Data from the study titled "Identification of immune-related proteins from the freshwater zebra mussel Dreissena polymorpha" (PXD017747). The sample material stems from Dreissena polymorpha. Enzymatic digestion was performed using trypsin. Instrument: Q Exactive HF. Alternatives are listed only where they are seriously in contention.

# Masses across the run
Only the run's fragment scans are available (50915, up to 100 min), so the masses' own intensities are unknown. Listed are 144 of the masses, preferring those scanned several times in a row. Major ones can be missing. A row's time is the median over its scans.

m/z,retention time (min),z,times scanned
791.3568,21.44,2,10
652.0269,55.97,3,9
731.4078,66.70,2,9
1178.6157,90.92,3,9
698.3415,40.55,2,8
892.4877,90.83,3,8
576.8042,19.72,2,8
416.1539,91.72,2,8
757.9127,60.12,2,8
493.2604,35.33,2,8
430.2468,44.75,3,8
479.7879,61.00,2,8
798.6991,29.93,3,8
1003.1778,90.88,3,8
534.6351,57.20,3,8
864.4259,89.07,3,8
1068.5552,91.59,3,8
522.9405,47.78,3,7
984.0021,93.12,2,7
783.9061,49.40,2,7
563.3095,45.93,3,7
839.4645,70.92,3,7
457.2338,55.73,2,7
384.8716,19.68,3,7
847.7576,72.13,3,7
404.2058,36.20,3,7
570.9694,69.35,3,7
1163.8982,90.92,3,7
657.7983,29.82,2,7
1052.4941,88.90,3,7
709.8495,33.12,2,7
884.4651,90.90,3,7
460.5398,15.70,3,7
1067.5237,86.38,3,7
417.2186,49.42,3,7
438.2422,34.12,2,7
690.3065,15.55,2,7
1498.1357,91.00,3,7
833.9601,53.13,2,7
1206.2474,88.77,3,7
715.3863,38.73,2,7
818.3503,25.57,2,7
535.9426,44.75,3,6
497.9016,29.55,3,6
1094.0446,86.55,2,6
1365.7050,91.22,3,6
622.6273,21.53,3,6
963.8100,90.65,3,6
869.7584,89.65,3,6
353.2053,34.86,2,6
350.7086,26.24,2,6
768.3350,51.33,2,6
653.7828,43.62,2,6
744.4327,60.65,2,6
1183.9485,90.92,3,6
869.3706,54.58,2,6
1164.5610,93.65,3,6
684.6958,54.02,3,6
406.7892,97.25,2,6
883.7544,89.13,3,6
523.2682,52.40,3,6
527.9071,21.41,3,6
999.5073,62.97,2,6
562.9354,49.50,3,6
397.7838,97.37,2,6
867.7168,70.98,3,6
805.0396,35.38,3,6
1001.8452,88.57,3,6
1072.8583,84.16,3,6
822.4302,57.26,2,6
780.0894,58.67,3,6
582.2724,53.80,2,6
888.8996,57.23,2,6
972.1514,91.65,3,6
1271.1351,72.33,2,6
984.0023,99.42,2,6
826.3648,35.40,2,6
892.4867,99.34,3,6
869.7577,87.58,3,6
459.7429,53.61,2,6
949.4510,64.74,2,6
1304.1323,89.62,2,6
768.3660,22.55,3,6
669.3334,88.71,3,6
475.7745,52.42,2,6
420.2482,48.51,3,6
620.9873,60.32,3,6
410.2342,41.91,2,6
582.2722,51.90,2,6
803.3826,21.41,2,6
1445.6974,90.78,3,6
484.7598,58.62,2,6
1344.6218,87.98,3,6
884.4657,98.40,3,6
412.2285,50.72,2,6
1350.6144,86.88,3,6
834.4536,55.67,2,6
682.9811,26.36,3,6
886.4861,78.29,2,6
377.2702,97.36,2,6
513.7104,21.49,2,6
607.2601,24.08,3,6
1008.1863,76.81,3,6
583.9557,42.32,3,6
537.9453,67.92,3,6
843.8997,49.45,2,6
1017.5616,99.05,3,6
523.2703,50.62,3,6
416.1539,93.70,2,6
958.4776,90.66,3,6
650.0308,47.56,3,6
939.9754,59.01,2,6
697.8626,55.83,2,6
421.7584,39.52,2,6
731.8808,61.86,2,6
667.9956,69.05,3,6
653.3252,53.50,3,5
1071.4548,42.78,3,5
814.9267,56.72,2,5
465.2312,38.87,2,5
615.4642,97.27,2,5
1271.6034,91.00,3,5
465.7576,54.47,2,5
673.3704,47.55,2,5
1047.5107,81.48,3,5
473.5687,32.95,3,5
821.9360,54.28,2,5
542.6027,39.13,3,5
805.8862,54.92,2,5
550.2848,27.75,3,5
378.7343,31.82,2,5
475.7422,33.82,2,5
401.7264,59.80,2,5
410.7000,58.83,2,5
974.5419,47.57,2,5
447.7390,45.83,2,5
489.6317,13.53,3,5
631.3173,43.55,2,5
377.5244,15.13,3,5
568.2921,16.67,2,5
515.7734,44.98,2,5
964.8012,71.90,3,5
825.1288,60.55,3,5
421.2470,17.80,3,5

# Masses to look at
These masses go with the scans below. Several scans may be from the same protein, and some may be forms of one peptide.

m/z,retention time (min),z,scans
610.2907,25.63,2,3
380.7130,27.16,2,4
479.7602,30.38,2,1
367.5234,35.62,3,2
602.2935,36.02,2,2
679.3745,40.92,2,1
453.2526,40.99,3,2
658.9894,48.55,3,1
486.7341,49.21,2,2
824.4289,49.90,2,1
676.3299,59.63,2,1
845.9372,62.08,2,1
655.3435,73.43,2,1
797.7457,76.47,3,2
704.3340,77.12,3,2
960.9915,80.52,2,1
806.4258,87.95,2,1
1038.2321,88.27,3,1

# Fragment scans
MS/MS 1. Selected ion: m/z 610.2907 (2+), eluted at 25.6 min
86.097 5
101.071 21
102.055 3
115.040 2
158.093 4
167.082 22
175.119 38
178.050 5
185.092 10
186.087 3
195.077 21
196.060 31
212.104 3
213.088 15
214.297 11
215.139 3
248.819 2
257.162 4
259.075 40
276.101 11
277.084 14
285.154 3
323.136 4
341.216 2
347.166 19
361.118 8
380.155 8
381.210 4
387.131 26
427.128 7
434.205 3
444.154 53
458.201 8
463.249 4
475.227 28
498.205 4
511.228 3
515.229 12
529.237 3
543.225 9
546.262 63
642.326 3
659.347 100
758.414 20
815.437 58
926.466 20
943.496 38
Fragment ions: immonium L/I 86.097, immonium Q 101.071, a1 102.055, y1-NH3 158.093, y1 175.119, internal QG 186.087, b2-CH4SO 213.088, b2-H2O 259.075, internal M(ox)Q 276.101, b2 277.084, internal QGV 285.154, internal GVLA 341.216, b3-H2O 387.131, b4-H2O 444.154, y4-NH3 458.201, y9-H2O²⁺ 463.249, y4 475.227, y5-NH3 529.237, b5-H2O 543.225, y5 546.262, y6-NH3 642.326, y6 659.347, y7 758.414, y8 815.437, y9-NH3 926.466, y9 943.496
Proposed peptide: EM(ox)QGVLAEGNR
Assignment confidence: very strong

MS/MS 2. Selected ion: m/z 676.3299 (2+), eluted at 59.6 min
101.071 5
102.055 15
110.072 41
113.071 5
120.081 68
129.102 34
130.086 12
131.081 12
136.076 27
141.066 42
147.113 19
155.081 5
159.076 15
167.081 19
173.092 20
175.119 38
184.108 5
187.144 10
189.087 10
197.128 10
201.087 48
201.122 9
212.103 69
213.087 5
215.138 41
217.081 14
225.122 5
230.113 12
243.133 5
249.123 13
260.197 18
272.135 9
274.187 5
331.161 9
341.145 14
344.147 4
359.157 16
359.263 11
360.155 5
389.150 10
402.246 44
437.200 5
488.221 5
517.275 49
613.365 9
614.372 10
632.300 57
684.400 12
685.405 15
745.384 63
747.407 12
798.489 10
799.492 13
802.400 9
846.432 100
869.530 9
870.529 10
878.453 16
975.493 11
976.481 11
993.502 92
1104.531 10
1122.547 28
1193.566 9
Fragment ions: immonium E 102.055, immonium F 120.081, a2 131.081, b2-H2O 141.066, internal TA-H2O 155.081, b2 159.076, internal TA 173.092, y1 175.119, internal TI-CO 187.144, internal TI-H2O 197.128, internal AE 201.087, b3-H2O 212.103, internal TI 215.138, b3 230.113, internal FT 249.123, y2-NH3 272.135, a4 331.161, b4-H2O 341.145, internal IDD 344.147, b4 359.157, y3 402.246, y4 517.275, y5 632.300, y6 745.384, y7 846.432, y8-H2O 975.493, y8-NH3 976.481, y8 993.502, y9-H2O 1104.531, y9 1122.547
Proposed peptide: GTAEFTIDDLNR
Assignment confidence: very strong

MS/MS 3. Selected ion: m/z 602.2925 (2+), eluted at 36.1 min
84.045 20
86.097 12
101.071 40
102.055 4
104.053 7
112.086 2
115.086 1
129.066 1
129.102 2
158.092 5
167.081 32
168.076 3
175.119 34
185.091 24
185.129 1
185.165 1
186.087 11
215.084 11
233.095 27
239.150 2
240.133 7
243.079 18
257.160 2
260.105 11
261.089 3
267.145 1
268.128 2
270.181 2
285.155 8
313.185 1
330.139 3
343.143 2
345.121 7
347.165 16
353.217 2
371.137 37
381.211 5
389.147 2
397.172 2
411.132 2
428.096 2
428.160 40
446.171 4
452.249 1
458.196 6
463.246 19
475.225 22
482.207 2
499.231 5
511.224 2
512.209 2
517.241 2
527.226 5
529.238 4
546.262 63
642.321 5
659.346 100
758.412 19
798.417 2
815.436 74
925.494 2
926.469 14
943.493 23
Against scan 1, the neutral mass is about 16.00 Da lighter. Recurring here: scan 1's y1, y4, y5, y6, y7, y8 and y9. Moved by the same mass: scan 1's b2 to 261.089.
Fragment ions: immonium E-H2O 84.045, immonium L/I 86.097, immonium Q 101.071, a1 102.055, immonium M 104.053, immonium R-NH3 112.086, y1-NH3 158.092, y1 175.119, internal LA 185.129, internal QG 186.087, a2 233.095, b2-H2O 243.079, internal MQ 260.105, b2 261.089, internal GVL 270.181, internal QGV 285.155, b3-H2O 371.137, b3 389.147, b4-H2O 428.160, b4 446.171, y4-NH3 458.196, y9-H2O²⁺ 463.246, y4 475.225, b5-H2O 527.226, y5-NH3 529.238, y5 546.262, y6-NH3 642.321, y6 659.346, y7 758.412, y8 815.436, y9-NH3 926.469, y9 943.493
Proposed peptide: EMQGVLAEGNR
Assignment confidence: very strong

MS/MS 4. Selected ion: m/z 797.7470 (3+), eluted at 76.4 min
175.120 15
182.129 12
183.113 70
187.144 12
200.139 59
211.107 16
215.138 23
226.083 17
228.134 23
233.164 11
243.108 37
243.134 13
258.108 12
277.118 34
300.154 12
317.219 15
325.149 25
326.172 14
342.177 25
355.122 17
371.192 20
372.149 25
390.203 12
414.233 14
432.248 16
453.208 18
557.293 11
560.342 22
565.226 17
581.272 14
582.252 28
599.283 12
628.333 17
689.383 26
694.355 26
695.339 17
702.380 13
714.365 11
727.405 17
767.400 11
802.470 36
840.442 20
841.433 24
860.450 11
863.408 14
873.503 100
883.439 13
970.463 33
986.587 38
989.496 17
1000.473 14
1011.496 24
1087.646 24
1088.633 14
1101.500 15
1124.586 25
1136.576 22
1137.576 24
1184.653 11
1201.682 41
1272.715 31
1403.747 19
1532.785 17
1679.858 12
Fragment ions: y1 175.120, a2 200.139, b2-NH3 211.107, b2 228.134, b3-NH3 325.149, b3 342.177, internal QEL 371.192, internal NQE 372.149, internal ELF 390.203, b4-NH3 453.208, y5-NH3 557.293, b5-H2O 581.272, b5-NH3 582.252, b5 599.283, y6-NH3 628.333, b6-H2O 694.355, b6-NH3 695.339, y13²⁺ 702.380, y15²⁺ 840.442, b7-H2O 841.433, b8-H2O 970.463, b9-H2O 1101.500, y11-NH3 1184.653, y11 1201.682, y12 1272.715, y13 1403.747, y14 1532.785, y15 1679.858
Proposed peptide: QVNQELFEMALKVSQ(deam)ASLAQR
Assignment confidence: very weak
Alternatives: QVNQELFEMALKVSQASLAQ(deam)R (very weak)
The peaks do not settle the modification site.

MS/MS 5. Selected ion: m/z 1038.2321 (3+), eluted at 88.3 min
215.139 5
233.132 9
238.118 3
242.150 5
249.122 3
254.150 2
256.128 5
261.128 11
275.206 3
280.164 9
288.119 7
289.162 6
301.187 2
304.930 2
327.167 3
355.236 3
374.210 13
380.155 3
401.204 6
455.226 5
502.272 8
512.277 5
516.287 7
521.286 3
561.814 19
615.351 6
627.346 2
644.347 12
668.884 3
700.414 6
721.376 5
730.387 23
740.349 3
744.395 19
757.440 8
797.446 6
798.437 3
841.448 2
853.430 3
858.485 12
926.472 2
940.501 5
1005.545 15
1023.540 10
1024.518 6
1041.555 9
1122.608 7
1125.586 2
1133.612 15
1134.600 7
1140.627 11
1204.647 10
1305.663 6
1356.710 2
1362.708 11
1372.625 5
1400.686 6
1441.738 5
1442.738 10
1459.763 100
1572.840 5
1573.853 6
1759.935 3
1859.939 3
Fragment ions: internal LT 215.139, a2 233.132, internal PGT-H2O 238.118, internal LQ 242.150, internal FT 249.122, internal PGT 256.128, b2 261.128, internal TGE 288.119, y2 289.162, internal PGTA 327.167, internal ILQ 355.236, b3 374.210, internal LTGE 401.204, internal PGTAQ 455.226, b4 502.272, y4 516.287, b5 615.351, y5 644.347, y13-H2O²⁺ 721.376, y13²⁺ 730.387, b6 744.395, y6 757.440, b7 841.448, y7 858.485, b8 940.501, y8 1005.545, b9-H2O 1023.540, b9-NH3 1024.518, b9 1041.555, b10-H2O 1122.608, y9 1133.612, b10 1140.627, y10 1204.647, y12 1362.708, y13-H2O 1441.738, y13-NH3 1442.738, y13 1459.763, y14 1572.840, y14 M+1 1573.853, y17 1859.939
Proposed peptide: M(ox)ILQLEPVTVLTGELPGTAQFTLQNLNR
Assignment confidence: very strong

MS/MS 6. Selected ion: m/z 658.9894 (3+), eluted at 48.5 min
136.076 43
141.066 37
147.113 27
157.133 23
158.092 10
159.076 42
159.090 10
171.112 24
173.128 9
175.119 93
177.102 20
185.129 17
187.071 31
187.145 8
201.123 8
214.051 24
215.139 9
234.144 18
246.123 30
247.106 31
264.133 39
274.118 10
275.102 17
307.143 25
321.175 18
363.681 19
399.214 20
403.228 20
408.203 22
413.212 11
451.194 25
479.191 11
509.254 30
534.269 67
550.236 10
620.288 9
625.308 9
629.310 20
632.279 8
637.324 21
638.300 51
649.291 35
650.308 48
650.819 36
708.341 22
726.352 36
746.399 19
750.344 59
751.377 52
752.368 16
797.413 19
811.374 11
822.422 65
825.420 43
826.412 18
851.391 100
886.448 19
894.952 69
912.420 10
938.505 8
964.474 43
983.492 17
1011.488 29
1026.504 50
Fragment ions: y1-NH3 158.092, a2 159.076, y1 175.119, b2 187.071, y3 403.228, y4 534.269, internal PAQRGD 625.308, y5-NH3 632.279, y5 649.291, y6 750.344, b8 811.374, y7 851.391, y16-NH3²⁺ 886.448, y16²⁺ 894.952, b9 912.420, y8 964.474, a10 983.492, b10 1011.488
Proposed peptide: GEPAQRGDTVLTTDMIDR
Assignment confidence: very strong

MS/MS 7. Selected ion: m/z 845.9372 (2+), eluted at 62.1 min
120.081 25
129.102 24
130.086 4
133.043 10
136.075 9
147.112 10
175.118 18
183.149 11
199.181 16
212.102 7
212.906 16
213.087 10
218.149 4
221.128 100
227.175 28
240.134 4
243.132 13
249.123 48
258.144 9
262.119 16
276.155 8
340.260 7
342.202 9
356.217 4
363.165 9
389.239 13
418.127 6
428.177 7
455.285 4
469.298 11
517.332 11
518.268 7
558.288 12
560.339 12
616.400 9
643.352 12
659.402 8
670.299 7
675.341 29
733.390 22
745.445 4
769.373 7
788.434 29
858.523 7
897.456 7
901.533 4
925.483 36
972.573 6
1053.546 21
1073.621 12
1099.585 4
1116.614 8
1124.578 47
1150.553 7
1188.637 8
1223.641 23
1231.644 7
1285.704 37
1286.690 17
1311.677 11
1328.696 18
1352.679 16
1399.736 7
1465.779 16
Fragment ions: none made
Proposed peptide: no peptide assigned

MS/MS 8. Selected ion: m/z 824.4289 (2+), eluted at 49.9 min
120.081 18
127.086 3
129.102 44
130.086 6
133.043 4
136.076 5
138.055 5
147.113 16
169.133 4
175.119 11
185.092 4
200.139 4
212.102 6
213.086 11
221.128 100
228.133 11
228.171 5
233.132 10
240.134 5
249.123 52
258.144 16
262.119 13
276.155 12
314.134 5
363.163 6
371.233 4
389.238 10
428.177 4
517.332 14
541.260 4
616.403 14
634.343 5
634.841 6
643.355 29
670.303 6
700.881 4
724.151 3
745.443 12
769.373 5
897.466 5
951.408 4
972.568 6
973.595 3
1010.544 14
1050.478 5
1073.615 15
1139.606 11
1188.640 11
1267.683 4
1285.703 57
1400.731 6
Fragment ions: immonium F 120.081, y1-H2O 129.102, y1-NH3 130.086, y1 147.113, internal PD-CO 185.092, internal NL-CO 200.139, internal NP 212.102, internal PD 213.086, a2 221.128, internal NL 228.133, internal VK 228.171, b2 249.123, y2-H2O 258.144, internal FN 262.119, y2 276.155, internal PDT 314.134, b3 363.163, y3-H2O 371.233, y3 389.238, internal NPDT 428.177, y4 517.332, internal PDTNL 541.260, y5 616.403, y11-H2O²⁺ 634.343, y11-NH3²⁺ 634.841, y11²⁺ 643.355, internal PDTNLE 670.303, y6 745.443, y8 972.568, y9 1073.615, y10 1188.640, y11-H2O 1267.683, y11 1285.703
Proposed peptide: TFNPDTNLEVKIEK
Assignment confidence: strong

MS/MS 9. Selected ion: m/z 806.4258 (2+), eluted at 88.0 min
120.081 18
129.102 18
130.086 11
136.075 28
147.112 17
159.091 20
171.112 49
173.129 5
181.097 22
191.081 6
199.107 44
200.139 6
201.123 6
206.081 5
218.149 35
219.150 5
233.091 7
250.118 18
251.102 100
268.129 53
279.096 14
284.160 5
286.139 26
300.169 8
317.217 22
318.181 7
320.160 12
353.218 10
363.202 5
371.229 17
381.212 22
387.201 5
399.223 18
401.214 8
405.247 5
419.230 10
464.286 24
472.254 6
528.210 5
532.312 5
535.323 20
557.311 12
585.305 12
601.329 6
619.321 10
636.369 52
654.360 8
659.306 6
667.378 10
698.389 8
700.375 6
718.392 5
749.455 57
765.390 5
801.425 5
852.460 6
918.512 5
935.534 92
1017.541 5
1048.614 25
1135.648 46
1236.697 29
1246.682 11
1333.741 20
Fragment ions: immonium F 120.081, y1-H2O 129.102, y1-NH3 130.086, immonium Y 136.075, y1 147.112, immonium W 159.091, internal VA 171.112, internal PT-H2O 181.097, internal PT 199.107, y2-H2O 200.139, y2-NH3 201.123, y2 218.149, a2 251.102, internal PTS-H2O 268.129, b2 279.096, internal PTS 286.139, internal LW 300.169, y3 317.217, internal AFV 318.181, internal TAF 320.160, internal SLW 387.201, internal PTSL 399.223, internal WLT 401.214, internal TAFV 419.230, y4 464.286, internal WLTA 472.254, y5 535.323, internal PTSLW 585.305, y6 636.369, b6-H2O 659.306, y12²⁺ 667.378, internal PTSLWL 698.389, y7 749.455, y8-NH3 918.512, y8 935.534, y9 1048.614, y10 1135.648, y11 1236.697, y12 1333.741
Proposed peptide: N(deam)YPTSLWLTAFVAK
Assignment confidence: strong

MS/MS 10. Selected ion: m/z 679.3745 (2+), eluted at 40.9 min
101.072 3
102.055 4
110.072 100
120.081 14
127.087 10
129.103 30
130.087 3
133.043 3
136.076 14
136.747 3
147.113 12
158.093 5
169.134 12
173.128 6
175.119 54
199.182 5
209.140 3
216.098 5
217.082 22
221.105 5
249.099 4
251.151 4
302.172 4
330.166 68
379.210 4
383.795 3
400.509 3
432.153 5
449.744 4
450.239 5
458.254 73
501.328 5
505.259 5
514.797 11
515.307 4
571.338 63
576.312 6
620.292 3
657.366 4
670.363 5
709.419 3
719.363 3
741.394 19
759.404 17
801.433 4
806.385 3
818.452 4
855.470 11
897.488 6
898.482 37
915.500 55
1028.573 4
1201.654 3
Fragment ions: immonium E 102.055, y1-NH3 158.093, y1 175.119, b2 217.082, a3 302.172, b3 330.166, y8-NH3²⁺ 449.744, y8²⁺ 458.254, y4 501.328, y9²⁺ 514.797, y10²⁺ 571.338, precursor-H2O²⁺ 670.363, y7 818.452, y8-H2O 897.488, y8-NH3 898.482, y8 915.500
Proposed peptide: TDIIPSTEGIRR
Assignment confidence: very strong

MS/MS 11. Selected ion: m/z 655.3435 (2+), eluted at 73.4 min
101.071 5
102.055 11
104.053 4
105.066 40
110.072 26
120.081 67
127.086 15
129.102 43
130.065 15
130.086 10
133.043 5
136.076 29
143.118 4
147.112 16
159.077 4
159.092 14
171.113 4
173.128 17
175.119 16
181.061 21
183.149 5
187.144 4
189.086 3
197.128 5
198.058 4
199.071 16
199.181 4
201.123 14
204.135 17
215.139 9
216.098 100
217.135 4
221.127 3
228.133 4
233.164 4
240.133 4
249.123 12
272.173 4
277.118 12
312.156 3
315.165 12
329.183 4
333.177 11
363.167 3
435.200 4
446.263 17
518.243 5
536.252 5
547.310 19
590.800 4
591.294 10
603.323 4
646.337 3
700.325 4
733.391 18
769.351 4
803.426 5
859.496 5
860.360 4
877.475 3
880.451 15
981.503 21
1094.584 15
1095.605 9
Fragment ions: immonium Q 101.071, immonium E 102.055, immonium F 120.081, y1-H2O 129.102, y1-NH3 130.086, y1 147.112, immonium W 159.092, internal IT-CO 187.144, internal IT-H2O 197.128, b2-NH3 199.071, y2 204.135, internal IT 215.139, b2 216.098, internal TF-CO 221.127, internal TF 249.123, b3-NH3 312.156, y3-H2O 315.165, b3 329.183, y3 333.177, internal TFW 435.200, y4 446.263, internal TFWT 536.252, y5 547.310, precursor-H2O²⁺ 646.337, y6 733.391, y7 880.451, y8 981.503, y9 1094.584
Proposed peptide: SQITFWTLEGK
Assignment confidence: very strong

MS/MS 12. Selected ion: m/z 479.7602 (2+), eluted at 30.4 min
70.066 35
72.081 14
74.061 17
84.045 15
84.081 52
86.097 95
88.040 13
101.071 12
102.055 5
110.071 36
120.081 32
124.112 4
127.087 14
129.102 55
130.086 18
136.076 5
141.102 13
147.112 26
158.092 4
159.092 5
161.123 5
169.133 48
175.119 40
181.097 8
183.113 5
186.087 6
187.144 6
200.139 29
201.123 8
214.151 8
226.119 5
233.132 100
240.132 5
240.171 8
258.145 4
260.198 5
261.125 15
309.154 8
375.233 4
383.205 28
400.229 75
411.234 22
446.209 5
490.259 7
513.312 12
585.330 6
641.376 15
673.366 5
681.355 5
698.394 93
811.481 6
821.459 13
Fragment ions: immonium P 70.066, immonium Q-NH3 84.045, immonium L/I 86.097, immonium Q 101.071, y1-NH3 158.092, y1 175.119, internal GQ 186.087, internal PQ 226.119, a2 233.132, b2 261.125, y3-NH3 383.205, y3 400.229, b4 446.209, y4 513.312, y5 641.376, y6-NH3 681.355, y6 698.394, y7 811.481
Proposed peptide: M(ox)IGQIPQR
Assignment confidence: very strong

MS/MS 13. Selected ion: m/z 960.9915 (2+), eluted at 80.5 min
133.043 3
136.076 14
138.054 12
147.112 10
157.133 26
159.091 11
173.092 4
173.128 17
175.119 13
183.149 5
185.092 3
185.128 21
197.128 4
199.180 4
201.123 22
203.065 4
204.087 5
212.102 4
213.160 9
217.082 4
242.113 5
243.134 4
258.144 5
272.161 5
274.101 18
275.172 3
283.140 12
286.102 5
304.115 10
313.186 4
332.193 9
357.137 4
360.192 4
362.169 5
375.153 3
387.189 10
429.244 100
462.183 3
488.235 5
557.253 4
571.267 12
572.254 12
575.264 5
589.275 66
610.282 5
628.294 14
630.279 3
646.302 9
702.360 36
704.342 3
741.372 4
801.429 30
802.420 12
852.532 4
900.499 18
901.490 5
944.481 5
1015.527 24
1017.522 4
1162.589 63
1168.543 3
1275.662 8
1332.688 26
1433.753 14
Fragment ions: immonium C(cam) 133.043, y1 147.112, a2 157.133, b2 185.128, y2-NH3 201.123, internal SD 203.065, internal PGG 212.102, internal VI 213.160, internal DT 217.082, y3-NH3 258.144, b3 272.161, y3 275.172, internal PGGA 283.140, internal SDT-H2O 286.102, internal SDT 304.115, y4 332.193, internal FDV 362.169, internal DTTG 375.153, b4 387.189, y5 429.244, b5 488.235, b6-H2O 571.267, y6-NH3 572.254, b6 589.275, b7-H2O 628.294, b7 646.302, y7 702.360, b8-H2O 741.372, y8 801.429, y9 900.499, y10 1015.527, y11 1162.589, y12 1275.662, b13 1332.688, y14 1433.753
Proposed peptide: ALSDTTGIFDVVIC(cam)PGGAK
Assignment confidence: very strong

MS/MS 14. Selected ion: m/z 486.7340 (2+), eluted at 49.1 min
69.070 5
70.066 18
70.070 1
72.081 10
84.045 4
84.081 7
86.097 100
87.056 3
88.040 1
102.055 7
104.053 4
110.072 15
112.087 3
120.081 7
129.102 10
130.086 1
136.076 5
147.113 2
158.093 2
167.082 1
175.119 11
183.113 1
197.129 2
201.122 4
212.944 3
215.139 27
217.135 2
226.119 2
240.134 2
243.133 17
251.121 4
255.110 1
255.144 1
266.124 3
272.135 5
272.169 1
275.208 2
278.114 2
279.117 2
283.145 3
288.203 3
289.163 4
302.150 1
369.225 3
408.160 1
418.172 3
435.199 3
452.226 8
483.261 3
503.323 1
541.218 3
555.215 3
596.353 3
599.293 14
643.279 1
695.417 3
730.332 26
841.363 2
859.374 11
Fragment ions: immonium E-H2O 84.045, immonium L/I 86.097, immonium N 87.056, immonium E 102.055, immonium M 104.053, immonium R-NH3 112.087, immonium F 120.081, immonium Y 136.076, y1-NH3 158.093, y1 175.119, a2 215.139, b2 243.133, internal MF-CO 251.121, y2-NH3 272.135, internal YN 278.114, internal MF 279.117, y2 289.163, internal EMF 408.160, y3-NH3 435.199, y3 452.226, y4 599.293, y5 730.332, y6-H2O 841.363, y6 859.374
Proposed peptide: IEMFYNR
Assignment confidence: very strong

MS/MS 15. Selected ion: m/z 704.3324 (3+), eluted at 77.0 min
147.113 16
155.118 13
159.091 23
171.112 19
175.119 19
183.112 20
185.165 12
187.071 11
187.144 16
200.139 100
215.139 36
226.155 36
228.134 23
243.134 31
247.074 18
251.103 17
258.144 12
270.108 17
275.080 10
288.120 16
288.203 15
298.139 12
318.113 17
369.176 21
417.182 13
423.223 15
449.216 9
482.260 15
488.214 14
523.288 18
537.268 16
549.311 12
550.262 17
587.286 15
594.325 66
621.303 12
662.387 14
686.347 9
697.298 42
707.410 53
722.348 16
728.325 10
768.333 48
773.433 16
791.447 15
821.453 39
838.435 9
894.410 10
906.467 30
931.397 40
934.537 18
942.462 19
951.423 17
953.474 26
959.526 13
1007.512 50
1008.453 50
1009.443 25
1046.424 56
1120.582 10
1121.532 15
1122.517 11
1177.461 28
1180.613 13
Fragment ions: y1 147.113, a2 200.139, b2 228.134, y2-H2O 258.144, y3 423.223, y4 537.268, y5 697.298, y6 768.333, b8 821.453, y7 931.397, b9 934.537, y8 1046.424, y9 1177.461, b11 1180.613
Proposed peptide: NLT(-h2o)KPVDALMDYAC(cam)NFEK
Assignment confidence: weak
Alternatives: NLTKPVD(-h2o)ALMDYAC(cam)NFEK (weak)
The peaks do not settle the modification site.

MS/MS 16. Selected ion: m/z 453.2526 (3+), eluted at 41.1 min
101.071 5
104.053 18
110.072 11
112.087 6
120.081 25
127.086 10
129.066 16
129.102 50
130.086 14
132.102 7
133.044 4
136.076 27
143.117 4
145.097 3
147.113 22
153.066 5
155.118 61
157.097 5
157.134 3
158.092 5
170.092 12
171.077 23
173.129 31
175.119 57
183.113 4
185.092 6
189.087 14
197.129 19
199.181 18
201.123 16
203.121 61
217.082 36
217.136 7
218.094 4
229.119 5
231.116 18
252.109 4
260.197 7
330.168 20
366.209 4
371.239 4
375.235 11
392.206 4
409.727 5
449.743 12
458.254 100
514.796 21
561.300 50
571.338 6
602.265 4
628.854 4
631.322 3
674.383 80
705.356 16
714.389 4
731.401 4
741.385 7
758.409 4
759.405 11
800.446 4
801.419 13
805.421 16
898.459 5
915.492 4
Same neutral mass as scan 10, in a different charge state and at about the same time. Recurring here: that scan's b2, b3, y1, y8²⁺, y9²⁺ and y10²⁺.
Fragment ions: immonium R-NH3 112.087, y1-NH3 158.092, y1 175.119, a2 189.087, b2 217.082, b3 330.168, y6²⁺ 366.209, y7²⁺ 409.727, y8-NH3²⁺ 449.743, y8²⁺ 458.254, y9²⁺ 514.796, y10²⁺ 571.338, y11²⁺ 628.854, y6-NH3 714.389, y7-NH3 801.419
Proposed peptide: TDIIPSTEGIRR
Assignment confidence: very strong

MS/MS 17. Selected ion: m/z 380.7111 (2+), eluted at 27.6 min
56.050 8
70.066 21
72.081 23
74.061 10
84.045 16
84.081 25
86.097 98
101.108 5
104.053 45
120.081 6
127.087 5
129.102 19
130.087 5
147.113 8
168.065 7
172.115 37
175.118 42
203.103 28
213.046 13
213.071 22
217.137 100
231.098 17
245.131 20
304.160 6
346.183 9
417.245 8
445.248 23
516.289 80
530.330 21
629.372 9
Fragment ions: immonium V 72.081, immonium L/I 86.097, immonium M 104.053, y1 175.118, a2 217.137, b2 245.131, y3 346.183, y4 445.248, y5 516.289, y6 629.372
Proposed peptide: MLAVGNR
Assignment confidence: very strong

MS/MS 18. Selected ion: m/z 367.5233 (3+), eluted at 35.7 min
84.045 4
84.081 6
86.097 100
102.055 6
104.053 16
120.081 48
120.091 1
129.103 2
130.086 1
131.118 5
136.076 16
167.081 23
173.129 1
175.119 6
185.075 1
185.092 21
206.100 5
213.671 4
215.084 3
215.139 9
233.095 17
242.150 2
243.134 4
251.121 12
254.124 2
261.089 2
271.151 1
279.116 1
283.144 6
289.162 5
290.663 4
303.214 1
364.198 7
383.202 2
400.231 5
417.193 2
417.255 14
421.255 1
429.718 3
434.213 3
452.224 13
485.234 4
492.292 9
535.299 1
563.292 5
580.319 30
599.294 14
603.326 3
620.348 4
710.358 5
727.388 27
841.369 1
Compared with scan 14, this peptide measures about 128.09 Da heavier. The peaks in common include scan 14's b2. Shifted by that mass: that scan's y1 to 303.214 (y2 here), y2 to 417.255 (y3 here), y3 to 580.319 (y4 here), y4 to 727.388 (y5 here).
Fragment ions: immonium E-H2O 84.045, immonium K-NH3 84.081, immonium L/I 86.097, immonium E 102.055, immonium M 104.053, immonium F 120.081, y1-H2O 129.103, y1-NH3 130.086, immonium Y 136.076, a2 215.139, internal EM-CO 233.095, b2 243.134, internal MF-CO 251.121, internal EM 261.089, internal NR 271.151, internal MF 279.116, y4²⁺ 290.663, y2 303.214, y5²⁺ 364.198, y3-NH3 400.231, y3 417.255, y6²⁺ 429.718, internal YNR 434.213, y7-H2O²⁺ 485.234, y4-NH3 563.292, y4 580.319, y5-NH3 710.358, y5 727.388
Proposed peptide: IEMFYNRK
Assignment confidence: very strong

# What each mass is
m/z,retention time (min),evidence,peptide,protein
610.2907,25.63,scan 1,EM(ox)QGVLAEGNR,Uncharacterized protein (A0A9D4DMR7)
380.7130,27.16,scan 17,MLAVGNR,Echinoderm microtubule-associated protein-like 2 (A0A9D4LKE9)
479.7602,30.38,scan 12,M(ox)IGQIPQR,Uncharacterized protein (A0A9D4CCR3)
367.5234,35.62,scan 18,IEMFYNRK,Uncharacterized protein (A0A9D4DMR7)
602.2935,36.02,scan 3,EMQGVLAEGNR,Uncharacterized protein (A0A9D4DMR7)
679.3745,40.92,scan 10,TDIIPSTEGIRR,Uncharacterized protein (A0A9D4CCR3)
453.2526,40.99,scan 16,TDIIPSTEGIRR,Uncharacterized protein (A0A9D4CCR3)
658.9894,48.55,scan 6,GEPAQRGDTVLTTDMIDR,Uncharacterized protein (A0A9D4CCR3)
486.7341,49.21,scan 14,IEMFYNR,Uncharacterized protein (A0A9D4DMR7)
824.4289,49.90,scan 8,TFNPDTNLEVKIEK,Uncharacterized protein (A0A9D4DMR7)
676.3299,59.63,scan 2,GTAEFTIDDLNR,Uncharacterized protein (A0A9D4CCR3)
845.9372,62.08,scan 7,not assigned,-
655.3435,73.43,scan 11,SQITFWTLEGK,Echinoderm microtubule-associated protein-like 2 (A0A9D4LKE9)
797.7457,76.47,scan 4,QVNQELFEMALKVSQ(deam)ASLAQR (only a guess),"Uncharacterized protein (A0A9D4DMR7), if the peptide is right"
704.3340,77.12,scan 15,NLT(-h2o)KPVDALMDYAC(cam)NFEK (site uncertain),Uncharacterized protein (A0A9D4DMR7)
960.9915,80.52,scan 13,ALSDTTGIFDVVIC(cam)PGGAK,DJ-1/PfpI domain-containing protein (A0A9D4GQQ4)
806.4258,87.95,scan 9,N(deam)YPTSLWLTAFVAK,Uncharacterized protein (A0A9D4DMR7)
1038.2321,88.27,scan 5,M(ox)ILQLEPVTVLTGELPGTAQFTLQNLNR,Uncharacterized protein (A0A9D4CCR3)

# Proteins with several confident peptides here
- Scans 1, 3, 8, 9, 14, 15 and 18: 6 peptides of Uncharacterized protein (DPMN_187128, A0A9D4DMR7). These scans cover residues 302-315, 361-371, 523-536, 581-588 and 821-838 of its 957 residues. Scan 4 may belong here too.
- Scans 2, 5, 6, 10, 12 and 16: 5 peptides of Uncharacterized protein (DPMN_064730, A0A9D4CCR3). These scans cover residues 44-55, 104-131, 165-172, 180-191 and 267-284 of its 392 residues.
- Scans 11 and 17: 2 peptides of Echinoderm microtubule-associated protein-like 2 (DPMN_101980, A0A9D4LKE9). These scans cover residues 401-411 and 649-655 of its 825 residues.